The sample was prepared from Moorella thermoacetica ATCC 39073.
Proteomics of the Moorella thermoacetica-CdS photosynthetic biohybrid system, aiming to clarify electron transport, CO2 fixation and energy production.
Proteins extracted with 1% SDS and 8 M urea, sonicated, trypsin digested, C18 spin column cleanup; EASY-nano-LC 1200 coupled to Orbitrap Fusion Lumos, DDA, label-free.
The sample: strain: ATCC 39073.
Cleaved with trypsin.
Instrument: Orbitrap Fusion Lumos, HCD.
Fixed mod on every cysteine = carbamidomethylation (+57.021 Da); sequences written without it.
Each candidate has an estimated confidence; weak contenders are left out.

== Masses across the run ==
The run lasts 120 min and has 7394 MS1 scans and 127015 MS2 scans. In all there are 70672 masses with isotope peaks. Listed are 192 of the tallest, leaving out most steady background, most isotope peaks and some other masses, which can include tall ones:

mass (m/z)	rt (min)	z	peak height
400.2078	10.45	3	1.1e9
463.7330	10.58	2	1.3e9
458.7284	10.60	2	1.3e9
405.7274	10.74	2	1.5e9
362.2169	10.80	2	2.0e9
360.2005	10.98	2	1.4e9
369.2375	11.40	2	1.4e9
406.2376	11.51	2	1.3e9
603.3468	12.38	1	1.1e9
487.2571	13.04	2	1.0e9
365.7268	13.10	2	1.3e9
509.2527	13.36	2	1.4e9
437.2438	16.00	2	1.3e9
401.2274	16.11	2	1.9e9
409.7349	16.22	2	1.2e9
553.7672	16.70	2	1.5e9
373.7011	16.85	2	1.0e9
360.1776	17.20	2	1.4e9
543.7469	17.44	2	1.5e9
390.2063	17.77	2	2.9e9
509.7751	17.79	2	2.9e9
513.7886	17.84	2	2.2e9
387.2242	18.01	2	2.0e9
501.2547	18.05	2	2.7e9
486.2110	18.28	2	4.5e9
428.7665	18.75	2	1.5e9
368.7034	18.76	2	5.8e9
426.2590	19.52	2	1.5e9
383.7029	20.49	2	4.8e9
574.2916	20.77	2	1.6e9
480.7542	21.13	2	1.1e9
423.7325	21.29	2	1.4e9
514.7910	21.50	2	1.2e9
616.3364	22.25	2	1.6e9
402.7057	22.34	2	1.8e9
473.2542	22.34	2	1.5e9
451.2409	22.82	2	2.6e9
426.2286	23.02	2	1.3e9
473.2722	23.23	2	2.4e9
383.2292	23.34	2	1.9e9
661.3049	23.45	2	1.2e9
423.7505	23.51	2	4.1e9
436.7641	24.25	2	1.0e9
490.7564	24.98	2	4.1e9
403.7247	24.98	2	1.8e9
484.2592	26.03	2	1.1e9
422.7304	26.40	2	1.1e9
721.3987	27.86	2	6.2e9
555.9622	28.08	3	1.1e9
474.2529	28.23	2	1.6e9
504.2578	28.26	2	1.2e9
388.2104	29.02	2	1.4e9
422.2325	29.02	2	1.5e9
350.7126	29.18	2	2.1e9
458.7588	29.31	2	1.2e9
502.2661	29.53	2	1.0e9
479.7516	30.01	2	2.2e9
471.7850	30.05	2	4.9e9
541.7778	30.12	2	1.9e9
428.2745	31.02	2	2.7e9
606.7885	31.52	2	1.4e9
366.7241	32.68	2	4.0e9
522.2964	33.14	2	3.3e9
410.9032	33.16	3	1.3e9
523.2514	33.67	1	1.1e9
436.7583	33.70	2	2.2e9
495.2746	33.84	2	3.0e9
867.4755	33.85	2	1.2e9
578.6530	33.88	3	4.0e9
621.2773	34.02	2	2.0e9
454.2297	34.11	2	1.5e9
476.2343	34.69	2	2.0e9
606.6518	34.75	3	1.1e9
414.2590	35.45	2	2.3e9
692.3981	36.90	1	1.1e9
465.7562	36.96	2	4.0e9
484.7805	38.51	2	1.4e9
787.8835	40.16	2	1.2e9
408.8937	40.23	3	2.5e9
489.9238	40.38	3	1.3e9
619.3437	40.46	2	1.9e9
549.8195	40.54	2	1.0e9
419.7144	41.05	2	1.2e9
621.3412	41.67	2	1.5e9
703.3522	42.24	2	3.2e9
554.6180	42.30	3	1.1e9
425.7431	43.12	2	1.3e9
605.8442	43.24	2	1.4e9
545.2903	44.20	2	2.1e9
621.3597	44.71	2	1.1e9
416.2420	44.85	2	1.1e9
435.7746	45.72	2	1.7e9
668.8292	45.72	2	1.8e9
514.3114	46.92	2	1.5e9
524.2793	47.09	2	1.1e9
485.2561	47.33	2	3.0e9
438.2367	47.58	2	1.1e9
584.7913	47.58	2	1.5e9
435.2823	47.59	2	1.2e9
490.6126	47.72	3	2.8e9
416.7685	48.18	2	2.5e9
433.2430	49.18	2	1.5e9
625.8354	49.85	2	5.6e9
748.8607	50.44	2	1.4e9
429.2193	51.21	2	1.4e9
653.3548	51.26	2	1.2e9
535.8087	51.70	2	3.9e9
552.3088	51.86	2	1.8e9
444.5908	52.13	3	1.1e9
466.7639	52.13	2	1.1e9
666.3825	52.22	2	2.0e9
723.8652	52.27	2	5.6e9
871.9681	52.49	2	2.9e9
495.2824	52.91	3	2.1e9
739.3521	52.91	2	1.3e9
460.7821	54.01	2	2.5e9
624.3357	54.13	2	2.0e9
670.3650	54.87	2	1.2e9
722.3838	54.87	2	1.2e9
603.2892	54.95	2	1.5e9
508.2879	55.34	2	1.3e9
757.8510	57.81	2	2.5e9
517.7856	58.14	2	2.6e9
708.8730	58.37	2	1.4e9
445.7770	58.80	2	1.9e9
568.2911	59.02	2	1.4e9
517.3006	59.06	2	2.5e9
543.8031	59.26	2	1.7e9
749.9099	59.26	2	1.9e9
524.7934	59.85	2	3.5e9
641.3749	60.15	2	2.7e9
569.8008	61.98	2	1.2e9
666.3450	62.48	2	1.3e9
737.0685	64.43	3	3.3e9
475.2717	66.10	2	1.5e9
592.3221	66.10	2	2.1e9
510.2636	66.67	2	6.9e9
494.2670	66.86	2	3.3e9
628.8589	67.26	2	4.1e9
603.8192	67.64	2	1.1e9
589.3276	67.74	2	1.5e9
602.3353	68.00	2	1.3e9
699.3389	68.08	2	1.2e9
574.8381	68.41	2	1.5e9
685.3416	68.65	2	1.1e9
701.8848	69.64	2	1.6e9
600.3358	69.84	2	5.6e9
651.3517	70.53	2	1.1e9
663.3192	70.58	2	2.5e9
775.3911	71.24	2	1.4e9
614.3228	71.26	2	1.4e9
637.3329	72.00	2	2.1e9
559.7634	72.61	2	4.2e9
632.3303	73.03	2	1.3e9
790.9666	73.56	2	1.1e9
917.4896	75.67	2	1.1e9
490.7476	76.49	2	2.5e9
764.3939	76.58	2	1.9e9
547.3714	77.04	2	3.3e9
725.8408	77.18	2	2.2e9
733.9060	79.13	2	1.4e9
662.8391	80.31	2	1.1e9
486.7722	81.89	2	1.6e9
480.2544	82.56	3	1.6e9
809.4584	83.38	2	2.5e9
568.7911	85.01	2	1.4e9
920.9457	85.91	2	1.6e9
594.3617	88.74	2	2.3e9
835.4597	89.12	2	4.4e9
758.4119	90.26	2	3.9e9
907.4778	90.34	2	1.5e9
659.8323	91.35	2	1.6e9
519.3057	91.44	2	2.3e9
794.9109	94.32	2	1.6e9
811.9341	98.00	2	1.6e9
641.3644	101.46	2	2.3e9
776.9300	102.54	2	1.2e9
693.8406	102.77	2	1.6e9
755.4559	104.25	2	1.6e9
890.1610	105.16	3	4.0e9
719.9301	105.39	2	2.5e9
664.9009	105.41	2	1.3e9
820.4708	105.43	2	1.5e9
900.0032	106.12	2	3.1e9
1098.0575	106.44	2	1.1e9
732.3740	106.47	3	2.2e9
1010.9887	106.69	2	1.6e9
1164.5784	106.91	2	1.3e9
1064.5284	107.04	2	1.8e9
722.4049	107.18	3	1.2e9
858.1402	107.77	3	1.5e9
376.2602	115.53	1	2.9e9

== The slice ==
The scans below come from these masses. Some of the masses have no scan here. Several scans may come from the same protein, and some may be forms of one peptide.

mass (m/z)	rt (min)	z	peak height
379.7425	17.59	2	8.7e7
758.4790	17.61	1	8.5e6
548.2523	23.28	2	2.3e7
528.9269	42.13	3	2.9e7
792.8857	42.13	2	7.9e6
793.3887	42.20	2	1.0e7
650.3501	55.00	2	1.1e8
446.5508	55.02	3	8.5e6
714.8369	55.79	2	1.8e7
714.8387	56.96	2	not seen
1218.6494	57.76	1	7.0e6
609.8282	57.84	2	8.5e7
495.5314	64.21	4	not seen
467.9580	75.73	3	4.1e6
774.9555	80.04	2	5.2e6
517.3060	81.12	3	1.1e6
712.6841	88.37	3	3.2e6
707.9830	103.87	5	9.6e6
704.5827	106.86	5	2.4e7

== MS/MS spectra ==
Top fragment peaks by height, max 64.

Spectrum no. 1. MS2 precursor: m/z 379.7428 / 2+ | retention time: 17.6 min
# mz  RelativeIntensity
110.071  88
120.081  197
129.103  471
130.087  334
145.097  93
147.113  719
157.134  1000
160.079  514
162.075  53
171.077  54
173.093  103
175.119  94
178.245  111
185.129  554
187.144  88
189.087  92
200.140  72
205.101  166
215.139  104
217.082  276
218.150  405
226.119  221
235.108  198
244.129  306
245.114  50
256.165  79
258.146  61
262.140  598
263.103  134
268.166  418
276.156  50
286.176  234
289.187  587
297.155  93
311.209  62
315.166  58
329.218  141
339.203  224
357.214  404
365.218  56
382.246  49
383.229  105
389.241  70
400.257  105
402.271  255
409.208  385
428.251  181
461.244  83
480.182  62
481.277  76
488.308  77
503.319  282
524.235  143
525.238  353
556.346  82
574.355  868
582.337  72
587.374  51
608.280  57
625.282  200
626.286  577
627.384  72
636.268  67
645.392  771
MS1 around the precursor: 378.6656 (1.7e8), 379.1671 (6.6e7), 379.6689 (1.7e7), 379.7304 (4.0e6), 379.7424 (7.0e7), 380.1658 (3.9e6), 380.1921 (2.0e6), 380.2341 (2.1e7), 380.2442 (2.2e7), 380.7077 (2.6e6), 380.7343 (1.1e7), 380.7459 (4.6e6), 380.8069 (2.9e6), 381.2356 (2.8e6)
Best hit: LAATLAAK (prob. 99%)
Fragment assignments:
147.113 y1
218.150 y2
289.187 y3
402.271 y4
503.319 y5
574.355 y6
645.392 y7
185.129 b2
256.165 b3
357.214 b4
129.103 y1-H2O
130.087 y1-NH3
200.140 y2-H2O
556.346 y6-H2O
627.384 y7-H2O
339.203 b4-H2O
157.134 a2
329.218 a4
145.097 internal AT-CO
173.093 internal AT
187.144 internal TL-CO
215.139 internal TL
226.119 internal AAT-H2O
244.129 internal AAT
268.166 internal ATL-H2O
286.176 internal ATL

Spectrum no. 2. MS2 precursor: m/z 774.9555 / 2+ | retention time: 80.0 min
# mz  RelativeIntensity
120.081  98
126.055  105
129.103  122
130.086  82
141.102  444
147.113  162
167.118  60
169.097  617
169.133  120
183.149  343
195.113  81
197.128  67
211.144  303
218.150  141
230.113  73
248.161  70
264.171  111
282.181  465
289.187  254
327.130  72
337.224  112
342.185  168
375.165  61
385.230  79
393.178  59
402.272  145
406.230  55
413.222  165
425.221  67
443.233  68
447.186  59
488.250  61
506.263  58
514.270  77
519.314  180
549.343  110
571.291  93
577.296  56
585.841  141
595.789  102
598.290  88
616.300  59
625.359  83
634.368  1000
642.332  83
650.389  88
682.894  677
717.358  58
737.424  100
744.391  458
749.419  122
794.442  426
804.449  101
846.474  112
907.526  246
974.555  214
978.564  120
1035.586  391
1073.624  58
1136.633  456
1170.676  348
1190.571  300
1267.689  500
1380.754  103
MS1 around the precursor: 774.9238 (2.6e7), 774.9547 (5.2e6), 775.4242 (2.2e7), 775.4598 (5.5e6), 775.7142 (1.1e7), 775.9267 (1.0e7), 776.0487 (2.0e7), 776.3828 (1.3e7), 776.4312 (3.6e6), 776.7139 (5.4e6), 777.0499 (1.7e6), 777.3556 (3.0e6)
Best hit: LAPPPVGLAVDLGTTK (prob. 99%)
Fragment assignments:
147.113 y1
248.161 y2
406.230 y4
519.314 y5
804.449 y8
974.555 y10
1073.624 y11
1170.676 y12
585.841 y12(2+)
634.368 y13(2+)
682.894 y14(2+)
282.181 b3
129.103 y1-H2O
130.086 y1-NH3
625.359 y13-H2O(2+)
167.118 b2-H2O
264.171 b3-H2O
Further peaks fit a co-eluting peptide: APIMTGALGSTFIAAK, 2+, precursor 774.93. Ions: b2 169.097, y2 218.150, y3 289.187, y4 402.272, b4 413.222, b5 514.270, y5 549.343, b6 571.291, b7 642.332, y6 650.389, y7 737.424, y8 794.442, y9 907.526, y10 978.564, y11 1035.586, y12 1136.633, y14 1380.754

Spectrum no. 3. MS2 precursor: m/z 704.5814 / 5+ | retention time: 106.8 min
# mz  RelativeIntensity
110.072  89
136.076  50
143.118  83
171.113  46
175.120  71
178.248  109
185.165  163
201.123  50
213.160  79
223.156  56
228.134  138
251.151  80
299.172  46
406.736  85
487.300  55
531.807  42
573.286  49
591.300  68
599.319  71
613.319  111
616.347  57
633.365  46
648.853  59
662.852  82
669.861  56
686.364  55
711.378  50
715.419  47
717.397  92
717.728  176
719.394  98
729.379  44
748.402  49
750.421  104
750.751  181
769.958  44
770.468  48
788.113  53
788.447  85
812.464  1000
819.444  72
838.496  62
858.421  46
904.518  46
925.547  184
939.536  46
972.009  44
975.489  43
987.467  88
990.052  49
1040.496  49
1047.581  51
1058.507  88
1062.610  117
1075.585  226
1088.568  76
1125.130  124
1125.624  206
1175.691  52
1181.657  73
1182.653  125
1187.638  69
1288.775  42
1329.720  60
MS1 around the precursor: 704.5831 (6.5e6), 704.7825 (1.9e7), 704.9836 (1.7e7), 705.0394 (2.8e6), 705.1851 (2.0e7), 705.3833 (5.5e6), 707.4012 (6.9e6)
Best hit: AGVATTDIEEAVIVGNTAMHHLLLHLPVEQLAR (prob. 99%)
Fragment assignments:
175.120 y1
487.300 y4
616.347 y5
715.419 y6
812.464 y7
406.736 y7(2+)
925.547 y8
1062.610 y9
531.807 y9(2+)
1175.691 y10
1288.775 y11
769.958 y13(2+)
838.496 y14(2+)
939.536 y16(2+)
990.052 y17(2+)
1075.585 y19(2+)
717.397 y19(3+)
1125.130 y20(2+)
750.421 y20(3+)
1181.657 y21(2+)
788.113 y21(3+)
228.134 b3
299.172 b4
729.379 b8
858.421 b9
987.467 b10
1058.507 b11
599.319 y5-NH3
711.378 b8-H2O
1040.496 b11-H2O
143.118 internal VA-CO
171.113 internal VA
185.165 internal VI-CO
213.160 internal VI
223.156 internal HL-CO
251.151 internal HL
110.072 imm(H)
717.728 y19(3+) 13C
750.751 y20(3+) 13C
788.447 y21(3+) 13C
1125.624 y20(2+) 13C

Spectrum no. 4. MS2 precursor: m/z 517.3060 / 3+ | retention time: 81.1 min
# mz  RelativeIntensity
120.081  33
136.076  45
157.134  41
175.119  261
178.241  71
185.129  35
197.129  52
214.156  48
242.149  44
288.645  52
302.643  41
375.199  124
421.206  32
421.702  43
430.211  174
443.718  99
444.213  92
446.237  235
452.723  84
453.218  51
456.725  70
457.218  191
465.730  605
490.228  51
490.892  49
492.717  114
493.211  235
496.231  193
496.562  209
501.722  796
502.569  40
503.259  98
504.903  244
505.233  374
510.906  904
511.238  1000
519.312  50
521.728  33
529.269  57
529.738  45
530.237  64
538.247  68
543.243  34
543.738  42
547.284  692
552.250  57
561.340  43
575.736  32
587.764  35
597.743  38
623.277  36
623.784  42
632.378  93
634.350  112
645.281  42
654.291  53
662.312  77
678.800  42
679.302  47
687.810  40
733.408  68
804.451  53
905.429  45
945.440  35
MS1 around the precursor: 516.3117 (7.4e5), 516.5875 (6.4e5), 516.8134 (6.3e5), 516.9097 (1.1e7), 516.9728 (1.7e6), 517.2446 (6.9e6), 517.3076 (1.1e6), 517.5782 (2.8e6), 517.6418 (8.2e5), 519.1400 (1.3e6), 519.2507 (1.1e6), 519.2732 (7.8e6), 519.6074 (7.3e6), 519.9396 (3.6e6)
Best hit: LAPPPVGLAVDLGTTK selected as M+1 (prob. 70%); alternatively another sequence or form (prob. 30%)
Fragment assignments:
519.312 y5
634.350 y6
733.408 y7
804.451 y8
185.129 b2
632.378 b7
157.134 a2

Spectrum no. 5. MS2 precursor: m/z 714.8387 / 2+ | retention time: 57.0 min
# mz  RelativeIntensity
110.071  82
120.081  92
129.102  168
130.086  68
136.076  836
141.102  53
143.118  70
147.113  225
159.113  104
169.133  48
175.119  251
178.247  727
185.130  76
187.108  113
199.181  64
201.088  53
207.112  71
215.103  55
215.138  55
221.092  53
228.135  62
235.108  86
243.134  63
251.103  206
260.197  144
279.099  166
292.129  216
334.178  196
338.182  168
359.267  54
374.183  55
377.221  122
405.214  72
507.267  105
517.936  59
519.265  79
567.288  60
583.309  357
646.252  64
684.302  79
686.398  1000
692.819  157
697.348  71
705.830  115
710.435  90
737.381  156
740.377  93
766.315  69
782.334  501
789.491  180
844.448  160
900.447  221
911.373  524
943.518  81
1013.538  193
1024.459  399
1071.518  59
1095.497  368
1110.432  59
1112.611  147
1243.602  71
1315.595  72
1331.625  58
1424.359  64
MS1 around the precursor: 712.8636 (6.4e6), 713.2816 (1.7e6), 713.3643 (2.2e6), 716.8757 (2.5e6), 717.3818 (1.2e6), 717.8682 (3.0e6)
Best hit: LGYALEGEEEYR (prob. 99%)
Fragment assignments:
175.119 y1
338.182 y2
782.334 y6
911.373 y7
1024.459 y8
1095.497 y9
1315.595 y11
334.178 b3
405.214 b4
143.118 a2
377.221 a4
705.830 prec-H2O(2+)
292.129 internal GYA
136.076 imm(Y)

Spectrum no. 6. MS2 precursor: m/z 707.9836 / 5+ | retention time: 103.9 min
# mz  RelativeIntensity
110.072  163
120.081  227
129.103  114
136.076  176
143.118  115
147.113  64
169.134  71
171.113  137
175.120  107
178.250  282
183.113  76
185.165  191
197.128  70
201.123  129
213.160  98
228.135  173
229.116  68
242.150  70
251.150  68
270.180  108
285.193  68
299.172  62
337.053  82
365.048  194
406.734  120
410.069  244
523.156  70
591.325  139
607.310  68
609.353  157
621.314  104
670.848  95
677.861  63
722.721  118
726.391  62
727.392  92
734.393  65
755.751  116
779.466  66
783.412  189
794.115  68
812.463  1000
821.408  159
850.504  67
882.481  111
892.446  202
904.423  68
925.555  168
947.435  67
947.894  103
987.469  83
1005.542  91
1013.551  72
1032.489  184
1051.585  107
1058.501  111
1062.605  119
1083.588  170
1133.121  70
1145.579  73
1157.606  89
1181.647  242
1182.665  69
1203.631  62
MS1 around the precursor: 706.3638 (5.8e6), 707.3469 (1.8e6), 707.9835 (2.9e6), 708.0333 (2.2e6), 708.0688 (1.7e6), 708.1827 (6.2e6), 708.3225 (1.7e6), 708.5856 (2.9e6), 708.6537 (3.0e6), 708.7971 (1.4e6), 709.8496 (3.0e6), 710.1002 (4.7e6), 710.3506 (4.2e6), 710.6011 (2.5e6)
Best hit: AGVATTDIEEAVIVGNTAM(ox)HHLLLHLPVEQLAR selected as M+1 (prob. 90%)
Fragment assignments:
175.120 y1
812.463 y7
406.734 y7(2+)
925.555 y8
1062.605 y9
1083.588 y19(2+)
722.721 y19(3+)
1133.121 y20(2+)
755.751 y20(3+)
228.135 b3
299.172 b4
987.469 b10
1058.501 b11
1051.585 y19-CH4SO(2+)
270.180 internal IVG
110.072 imm(H)

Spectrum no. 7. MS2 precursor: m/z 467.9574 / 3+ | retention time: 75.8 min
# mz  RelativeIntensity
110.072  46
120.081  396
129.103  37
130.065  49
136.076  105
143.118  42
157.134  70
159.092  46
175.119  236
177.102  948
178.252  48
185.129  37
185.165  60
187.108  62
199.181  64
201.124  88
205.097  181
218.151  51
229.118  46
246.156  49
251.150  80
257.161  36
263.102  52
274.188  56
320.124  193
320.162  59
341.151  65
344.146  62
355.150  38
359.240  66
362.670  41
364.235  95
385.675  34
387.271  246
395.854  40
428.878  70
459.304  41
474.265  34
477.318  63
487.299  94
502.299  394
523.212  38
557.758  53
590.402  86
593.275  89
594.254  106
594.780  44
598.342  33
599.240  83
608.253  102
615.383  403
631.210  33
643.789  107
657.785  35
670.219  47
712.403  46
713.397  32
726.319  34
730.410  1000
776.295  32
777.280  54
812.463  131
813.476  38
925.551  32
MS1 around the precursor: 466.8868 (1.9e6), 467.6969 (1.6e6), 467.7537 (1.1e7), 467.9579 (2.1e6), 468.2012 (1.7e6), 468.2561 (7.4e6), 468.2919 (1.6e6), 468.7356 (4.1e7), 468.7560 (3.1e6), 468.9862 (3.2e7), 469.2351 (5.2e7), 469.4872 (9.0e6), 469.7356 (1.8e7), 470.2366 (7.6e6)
Against scan 3, this peptide measures about 2117.02 Da lighter. Recurring here: scan 3's y1, y4, y7 and y8.
Best hit: LLLHLPVEQLAR (prob. 90%)
Fragment assignments:
175.119 y1
246.156 y2
359.240 y3
487.299 y4
812.463 y7
925.551 y8
477.318 b4
590.402 b5
459.304 b4-H2O
199.181 a2
110.072 imm(H)

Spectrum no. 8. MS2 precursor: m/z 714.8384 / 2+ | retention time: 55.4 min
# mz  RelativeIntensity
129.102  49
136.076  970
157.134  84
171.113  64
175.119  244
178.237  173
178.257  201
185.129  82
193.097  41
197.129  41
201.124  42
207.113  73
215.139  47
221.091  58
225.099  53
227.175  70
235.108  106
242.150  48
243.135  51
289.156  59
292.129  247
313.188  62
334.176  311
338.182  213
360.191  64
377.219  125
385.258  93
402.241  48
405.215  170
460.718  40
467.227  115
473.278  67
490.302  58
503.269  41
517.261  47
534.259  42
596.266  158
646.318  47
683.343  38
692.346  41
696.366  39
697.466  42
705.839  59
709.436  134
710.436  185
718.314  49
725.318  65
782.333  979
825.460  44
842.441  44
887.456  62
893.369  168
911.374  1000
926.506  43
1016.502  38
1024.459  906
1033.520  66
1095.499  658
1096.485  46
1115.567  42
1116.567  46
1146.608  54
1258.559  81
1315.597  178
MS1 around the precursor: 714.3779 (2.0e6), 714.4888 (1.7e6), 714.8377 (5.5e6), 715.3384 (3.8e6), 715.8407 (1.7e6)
Same precursor as scan 5, but 2 min earlier. The peaks in common include scan 5's b3, b4, y1, y2, y6, y7, y8 and y9.
Best hit: LGYALEGEEEYR (prob. 99%)
Fragment assignments:
175.119 y1
338.182 y2
467.227 y3
596.266 y4
725.318 y5
782.333 y6
911.374 y7
1024.459 y8
1095.499 y9
1258.559 y10
171.113 b2
334.176 b3
405.215 b4
893.369 y7-H2O
377.219 a4
705.839 prec-H2O(2+)
157.134 internal AL-CO
185.129 internal AL
193.097 internal GY-CO
207.113 internal YA-CO
215.139 internal LE-CO
221.091 internal GY
235.108 internal YA
243.135 internal LE
292.129 internal GYA
136.076 imm(Y)

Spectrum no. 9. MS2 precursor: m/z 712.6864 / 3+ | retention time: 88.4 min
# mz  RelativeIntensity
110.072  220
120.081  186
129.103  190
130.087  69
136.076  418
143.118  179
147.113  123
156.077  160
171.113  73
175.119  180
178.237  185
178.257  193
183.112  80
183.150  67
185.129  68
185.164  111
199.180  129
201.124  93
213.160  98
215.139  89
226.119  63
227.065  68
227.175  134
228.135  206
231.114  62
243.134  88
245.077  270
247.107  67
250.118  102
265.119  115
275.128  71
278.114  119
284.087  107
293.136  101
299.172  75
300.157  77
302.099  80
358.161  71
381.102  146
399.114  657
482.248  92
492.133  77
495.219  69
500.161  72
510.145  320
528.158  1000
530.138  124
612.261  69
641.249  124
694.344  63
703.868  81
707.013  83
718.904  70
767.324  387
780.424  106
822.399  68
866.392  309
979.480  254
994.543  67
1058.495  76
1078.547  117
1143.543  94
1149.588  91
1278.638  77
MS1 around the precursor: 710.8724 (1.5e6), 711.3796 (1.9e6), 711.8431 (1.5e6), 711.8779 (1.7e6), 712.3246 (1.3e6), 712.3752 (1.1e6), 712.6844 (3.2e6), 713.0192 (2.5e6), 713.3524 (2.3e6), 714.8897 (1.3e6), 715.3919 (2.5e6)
Compared with scan 3, the neutral mass is about 1382.83 Da lighter. The peaks in common include that scan's b3, b4 and b11.
Best hit: AGVATTDIEEAVIVGNTAMHH (prob. 99%)
Fragment assignments:
156.077 y1
293.136 y2
495.219 y4
767.324 y7
866.392 y8
979.480 y9
1078.547 y10
1149.588 y11
1278.638 y12
228.135 b3
299.172 b4
1058.495 b11
275.128 y2-H2O
707.013 prec-NH3(3+)
300.157 internal EAV
358.161 internal DIE
110.072 imm(H)

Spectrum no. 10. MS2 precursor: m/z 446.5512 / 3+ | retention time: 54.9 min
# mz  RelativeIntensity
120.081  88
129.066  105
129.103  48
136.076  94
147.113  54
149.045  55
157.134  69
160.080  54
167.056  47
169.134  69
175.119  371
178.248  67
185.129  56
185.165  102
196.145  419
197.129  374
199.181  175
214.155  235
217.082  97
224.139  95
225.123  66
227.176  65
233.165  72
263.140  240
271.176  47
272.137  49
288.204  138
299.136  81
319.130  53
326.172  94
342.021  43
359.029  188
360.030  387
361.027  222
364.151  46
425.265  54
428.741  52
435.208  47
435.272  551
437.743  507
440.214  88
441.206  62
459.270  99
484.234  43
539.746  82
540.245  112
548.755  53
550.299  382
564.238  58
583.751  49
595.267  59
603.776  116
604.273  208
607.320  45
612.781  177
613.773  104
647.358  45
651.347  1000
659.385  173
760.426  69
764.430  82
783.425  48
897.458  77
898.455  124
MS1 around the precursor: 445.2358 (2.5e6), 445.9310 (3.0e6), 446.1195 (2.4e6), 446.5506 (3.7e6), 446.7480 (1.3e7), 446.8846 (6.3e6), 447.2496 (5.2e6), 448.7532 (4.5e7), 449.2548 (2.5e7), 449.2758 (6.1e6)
Best hit: IQEVEIEGLNR with a calcium ion in place of two protons (+37.947 Da) (unlocalised) (prob. 90%)
Fragment assignments:
175.119 y1
459.270 y4
484.234 y8(2+)
548.755 y9(2+)
612.781 y10(2+)
272.137 y2-NH3
539.746 y9-H2O(2+)
540.245 y9-NH3(2+)
603.776 y10-H2O(2+)
604.273 y10-NH3(2+)
224.139 b2-H2O
225.123 b2-NH3
214.155 a2

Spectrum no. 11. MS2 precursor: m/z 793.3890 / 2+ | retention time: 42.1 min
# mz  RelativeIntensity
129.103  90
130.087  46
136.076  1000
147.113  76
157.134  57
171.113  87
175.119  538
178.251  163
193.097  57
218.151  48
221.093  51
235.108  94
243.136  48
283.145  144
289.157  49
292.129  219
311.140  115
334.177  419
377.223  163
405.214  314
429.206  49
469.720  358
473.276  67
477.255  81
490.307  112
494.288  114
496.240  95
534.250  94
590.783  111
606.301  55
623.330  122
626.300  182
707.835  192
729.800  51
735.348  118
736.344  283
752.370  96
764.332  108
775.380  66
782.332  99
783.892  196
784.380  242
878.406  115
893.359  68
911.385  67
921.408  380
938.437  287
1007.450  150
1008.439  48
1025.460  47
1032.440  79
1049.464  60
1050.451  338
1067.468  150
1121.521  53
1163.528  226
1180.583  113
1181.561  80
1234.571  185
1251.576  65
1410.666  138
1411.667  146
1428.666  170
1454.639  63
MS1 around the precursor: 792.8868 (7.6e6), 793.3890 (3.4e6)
Best hit: LGYALEGEEEYRR selected as M+1 (prob. 99%)
Fragment assignments:
175.119 y1
494.288 y3
623.330 y4
752.370 y5
938.437 y7
469.720 y7(2+)
1067.468 y8
534.250 y8(2+)
590.783 y9(2+)
1251.576 y10
626.300 y10(2+)
707.835 y11(2+)
736.344 y12(2+)
171.113 b2
334.177 b3
405.214 b4
1410.666 b12
477.255 y3-NH3
606.301 y4-NH3
735.348 y5-NH3
921.408 y7-NH3
1049.464 y8-H2O
1050.451 y8-NH3
1163.528 y9-NH3
1234.571 y10-NH3
1454.639 y12-NH3
783.892 prec-H2O(2+)
784.380 prec-NH3(2+)
193.097 internal GY-CO
221.093 internal GY
235.108 internal YA
243.136 internal LE
292.129 internal GYA
136.076 imm(Y)
1411.667 b12 13C

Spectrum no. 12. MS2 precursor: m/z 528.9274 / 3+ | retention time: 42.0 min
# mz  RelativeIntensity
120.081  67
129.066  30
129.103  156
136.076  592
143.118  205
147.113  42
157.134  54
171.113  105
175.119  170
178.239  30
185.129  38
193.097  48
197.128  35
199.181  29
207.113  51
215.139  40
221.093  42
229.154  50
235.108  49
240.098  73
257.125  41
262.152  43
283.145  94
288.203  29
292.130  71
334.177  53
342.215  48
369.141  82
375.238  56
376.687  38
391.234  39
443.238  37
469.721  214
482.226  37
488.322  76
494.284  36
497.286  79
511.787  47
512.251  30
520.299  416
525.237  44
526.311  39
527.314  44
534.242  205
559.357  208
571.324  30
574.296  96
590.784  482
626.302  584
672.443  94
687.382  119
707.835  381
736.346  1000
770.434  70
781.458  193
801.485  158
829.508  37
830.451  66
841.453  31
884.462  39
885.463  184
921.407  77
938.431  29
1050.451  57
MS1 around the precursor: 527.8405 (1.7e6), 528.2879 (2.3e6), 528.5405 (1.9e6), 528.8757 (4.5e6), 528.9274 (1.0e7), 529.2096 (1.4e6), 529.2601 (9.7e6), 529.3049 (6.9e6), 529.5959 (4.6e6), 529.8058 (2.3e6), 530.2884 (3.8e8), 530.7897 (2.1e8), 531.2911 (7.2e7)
Against scan 5, the neutral mass is about 156.10 Da heavier. The peaks in common include that scan's b3 and y1. Shifted by that mass: scan 5's y2 to 494.284 (y3 here), y6 to 938.431 (y7 here).
Best hit: LGYALEGEEEYRR (prob. 99%)
Fragment assignments:
175.119 y1
494.284 y3
376.687 y5(2+)
938.431 y7
469.721 y7(2+)
534.242 y8(2+)
590.784 y9(2+)
626.302 y10(2+)
707.835 y11(2+)
736.346 y12(2+)
171.113 b2
334.177 b3
921.407 y7-NH3
1050.451 y8-NH3
525.237 y8-H2O(2+)
143.118 a2
157.134 internal AL-CO
185.129 internal AL
193.097 internal GY-CO
207.113 internal YA-CO
221.093 internal GY
235.108 internal YA
292.130 internal GYA
136.076 imm(Y)
Further peaks fit a co-eluting peptide: QQEIALISR, 2+, precursor 529.31. Ions: b2 257.125, y2 262.152, y3 375.238, y4 488.322, y5 559.357, y6 672.443, y7 801.485

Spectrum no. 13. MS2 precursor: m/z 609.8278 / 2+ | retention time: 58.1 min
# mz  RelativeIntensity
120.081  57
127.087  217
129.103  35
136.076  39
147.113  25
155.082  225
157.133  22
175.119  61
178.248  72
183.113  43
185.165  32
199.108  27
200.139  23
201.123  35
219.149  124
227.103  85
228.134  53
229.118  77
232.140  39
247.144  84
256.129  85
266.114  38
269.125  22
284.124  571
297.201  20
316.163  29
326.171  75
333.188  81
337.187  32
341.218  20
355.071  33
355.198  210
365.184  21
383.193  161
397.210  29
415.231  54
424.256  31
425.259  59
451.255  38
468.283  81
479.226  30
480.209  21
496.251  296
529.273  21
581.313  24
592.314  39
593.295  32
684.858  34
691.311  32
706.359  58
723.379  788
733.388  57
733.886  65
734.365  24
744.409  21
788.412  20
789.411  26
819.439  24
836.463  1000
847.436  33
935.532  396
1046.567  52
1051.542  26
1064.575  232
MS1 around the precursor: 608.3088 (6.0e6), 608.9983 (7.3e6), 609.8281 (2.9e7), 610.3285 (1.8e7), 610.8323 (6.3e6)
Best hit: GPEVINIYTGR (prob. 99%)
Fragment assignments:
175.119 y1
232.140 y2
333.188 y3
496.251 y4
723.379 y6
836.463 y7
935.532 y8
1064.575 y9
581.313 y10(2+)
155.082 b2
284.124 b3
383.193 b4
316.163 y3-NH3
479.226 y4-NH3
706.359 y6-NH3
819.439 y7-NH3
1046.567 y9-H2O
266.114 b3-H2O
365.184 b4-H2O
592.314 b6-H2O
593.295 b6-NH3
127.087 a2
256.129 a3
355.198 a4
199.108 internal PE-CO
200.139 internal IN-CO
201.123 internal EV-CO
227.103 internal PE
228.134 internal IN
229.118 internal EV
326.171 internal PEV
341.218 internal INI
136.076 imm(Y)

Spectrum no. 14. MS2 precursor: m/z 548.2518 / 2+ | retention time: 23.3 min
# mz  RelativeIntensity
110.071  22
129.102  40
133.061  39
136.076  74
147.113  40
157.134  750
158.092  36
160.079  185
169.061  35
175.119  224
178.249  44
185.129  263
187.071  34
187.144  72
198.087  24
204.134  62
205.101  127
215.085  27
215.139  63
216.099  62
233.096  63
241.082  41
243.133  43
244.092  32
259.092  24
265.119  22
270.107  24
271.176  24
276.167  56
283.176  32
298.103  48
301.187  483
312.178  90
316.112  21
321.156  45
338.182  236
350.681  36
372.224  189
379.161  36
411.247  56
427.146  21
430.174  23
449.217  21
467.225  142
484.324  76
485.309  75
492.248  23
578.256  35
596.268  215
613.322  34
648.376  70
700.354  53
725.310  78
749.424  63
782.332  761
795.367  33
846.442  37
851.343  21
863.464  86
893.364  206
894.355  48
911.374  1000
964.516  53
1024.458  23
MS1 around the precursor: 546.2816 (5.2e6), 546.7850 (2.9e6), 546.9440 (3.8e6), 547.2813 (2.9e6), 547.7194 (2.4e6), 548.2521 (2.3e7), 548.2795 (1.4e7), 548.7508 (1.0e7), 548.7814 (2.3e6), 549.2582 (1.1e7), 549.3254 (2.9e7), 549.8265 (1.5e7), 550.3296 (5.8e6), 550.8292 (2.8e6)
Compared with scan 8, this peptide measures about 333.17 Da lighter. The peaks in common include that scan's y1, y2, y3, y4, y5, y6, y7 and y8.
Best hit: ALEGEEEYR (prob. 99%)
Fragment assignments:
175.119 y1
338.182 y2
467.225 y3
596.268 y4
725.310 y5
782.332 y6
911.374 y7
1024.458 y8
185.129 b2
158.092 y1-NH3
321.156 y2-NH3
449.217 y3-H2O
578.256 y4-H2O
893.364 y7-H2O
894.355 y7-NH3
157.134 a2
169.061 internal EG-H2O
187.071 internal EG
215.139 internal LE-CO
241.082 internal EE-H2O
243.133 internal LE
259.092 internal EE
298.103 internal EGE-H2O
316.112 internal EGE
136.076 imm(Y)

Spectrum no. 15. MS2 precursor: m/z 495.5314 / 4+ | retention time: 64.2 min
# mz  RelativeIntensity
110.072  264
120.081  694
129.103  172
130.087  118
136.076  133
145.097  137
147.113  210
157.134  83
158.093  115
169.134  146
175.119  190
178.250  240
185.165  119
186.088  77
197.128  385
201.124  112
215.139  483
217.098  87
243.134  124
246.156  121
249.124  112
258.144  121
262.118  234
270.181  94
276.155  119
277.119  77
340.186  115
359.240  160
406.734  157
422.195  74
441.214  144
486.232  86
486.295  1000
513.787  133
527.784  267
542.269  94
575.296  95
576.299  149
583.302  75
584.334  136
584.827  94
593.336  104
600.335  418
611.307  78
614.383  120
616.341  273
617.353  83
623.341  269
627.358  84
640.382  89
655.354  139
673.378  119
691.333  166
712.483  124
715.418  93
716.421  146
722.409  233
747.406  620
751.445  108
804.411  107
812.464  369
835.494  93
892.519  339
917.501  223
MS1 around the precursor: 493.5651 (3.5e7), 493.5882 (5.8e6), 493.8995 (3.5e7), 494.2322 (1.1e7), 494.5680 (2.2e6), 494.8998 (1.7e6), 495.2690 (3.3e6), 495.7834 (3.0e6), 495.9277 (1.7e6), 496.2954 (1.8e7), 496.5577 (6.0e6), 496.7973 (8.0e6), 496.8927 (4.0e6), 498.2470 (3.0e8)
Relative to scan 7, this peptide measures about 577.25 Da heavier. Recurring here: that scan's y1, y2, y3 and y7.
Best hit: TAMHHLLLHLPVEQLAR (prob. 99%)
Fragment assignments:
175.119 y1
246.156 y2
359.240 y3
616.341 y5
812.464 y7
406.734 y7(2+)
691.333 b6
804.411 b7
917.501 b8
527.784 b9(2+)
158.093 y1-NH3
673.378 b12-H2O(2+)
145.097 a2
110.072 imm(H)

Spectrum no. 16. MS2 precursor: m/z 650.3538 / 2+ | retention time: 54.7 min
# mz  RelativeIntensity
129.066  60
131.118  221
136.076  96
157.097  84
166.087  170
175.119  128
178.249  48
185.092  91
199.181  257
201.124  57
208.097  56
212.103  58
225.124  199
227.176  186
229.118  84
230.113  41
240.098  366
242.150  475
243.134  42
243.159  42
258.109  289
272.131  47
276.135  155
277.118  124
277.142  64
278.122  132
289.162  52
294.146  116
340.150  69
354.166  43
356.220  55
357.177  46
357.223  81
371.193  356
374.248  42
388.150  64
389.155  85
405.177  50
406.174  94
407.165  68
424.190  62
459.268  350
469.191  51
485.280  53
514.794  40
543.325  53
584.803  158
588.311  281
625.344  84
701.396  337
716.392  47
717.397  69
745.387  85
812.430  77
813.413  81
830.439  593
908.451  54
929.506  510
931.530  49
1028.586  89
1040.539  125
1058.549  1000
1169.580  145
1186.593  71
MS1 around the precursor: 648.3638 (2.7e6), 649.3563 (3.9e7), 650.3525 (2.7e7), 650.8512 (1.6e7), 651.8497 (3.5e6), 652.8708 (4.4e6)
Best hit: IQEVEIEGLNR (prob. 90%)
Fragment assignments:
175.119 y1
289.162 y2
459.268 y4
588.311 y5
701.396 y6
830.439 y7
929.506 y8
1058.549 y9
242.150 b2
371.193 b3
812.430 y7-H2O
813.413 y7-NH3
1040.539 y9-H2O
1169.580 y10-NH3
584.803 y10-H2O(2+)
225.124 b2-NH3
354.166 b3-NH3
201.124 internal EV-CO
229.118 internal EV
230.113 internal QE-CO
240.098 internal QE-H2O
243.134 internal EI
258.109 internal QE
357.177 internal QEV

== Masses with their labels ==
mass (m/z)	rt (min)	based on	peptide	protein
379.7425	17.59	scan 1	LAATLAAK	Ferredoxin (Q2RGN5)
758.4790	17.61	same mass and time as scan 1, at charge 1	LAATLAAK	Ferredoxin (Q2RGN5)
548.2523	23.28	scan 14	ALEGEEEYR	Ferredoxin (Q2RGN5)
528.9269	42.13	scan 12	LGYALEGEEEYRR	Ferredoxin (Q2RGN5)
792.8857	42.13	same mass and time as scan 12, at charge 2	LGYALEGEEEYRR	Ferredoxin (Q2RGN5)
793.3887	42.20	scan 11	LGYALEGEEEYRR selected as M+1	Ferredoxin (Q2RGN5)
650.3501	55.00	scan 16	IQEVEIEGLNR	Ferredoxin (Q2RGN5)
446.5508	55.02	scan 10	IQEVEIEGLNR, carrying a calcium ion in place of two protons (+37.947 Da) at an undetermined site	Ferredoxin (Q2RGN5)
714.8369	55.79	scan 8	LGYALEGEEEYR	Ferredoxin (Q2RGN5)
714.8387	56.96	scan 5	LGYALEGEEEYR	Ferredoxin (Q2RGN5)
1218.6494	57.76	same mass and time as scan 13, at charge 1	GPEVINIYTGR	Ferredoxin (Q2RGN5)
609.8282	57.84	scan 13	GPEVINIYTGR	Ferredoxin (Q2RGN5)
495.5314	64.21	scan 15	TAMHHLLLHLPVEQLAR	Ferredoxin (Q2RGN5)
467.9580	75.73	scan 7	LLLHLPVEQLAR	Ferredoxin (Q2RGN5)
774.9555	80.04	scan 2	LAPPPVGLAVDLGTTK	Ferredoxin (Q2RGN5)
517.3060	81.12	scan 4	LAPPPVGLAVDLGTTK selected as M+1 (uncertain)	Ferredoxin (Q2RGN5), if the peptide is right
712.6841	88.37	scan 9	AGVATTDIEEAVIVGNTAMHH	Ferredoxin (Q2RGN5)
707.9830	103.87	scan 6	AGVATTDIEEAVIVGNTAM(ox)HHLLLHLPVEQLAR selected as M+1	Ferredoxin (Q2RGN5)
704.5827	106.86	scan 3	AGVATTDIEEAVIVGNTAMHHLLLHLPVEQLAR	Ferredoxin (Q2RGN5)

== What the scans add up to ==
- Scans 1, 2, 3, 5, 6, 7, 8, 9, 10, 11, 12, 13, 14, 15 and 16: 11 peptides of Ferredoxin (Moth_2112, Q2RGN5). These scans cover residues 183-209 and 243-307 of its 612 residues. Scan 4 may belong here too.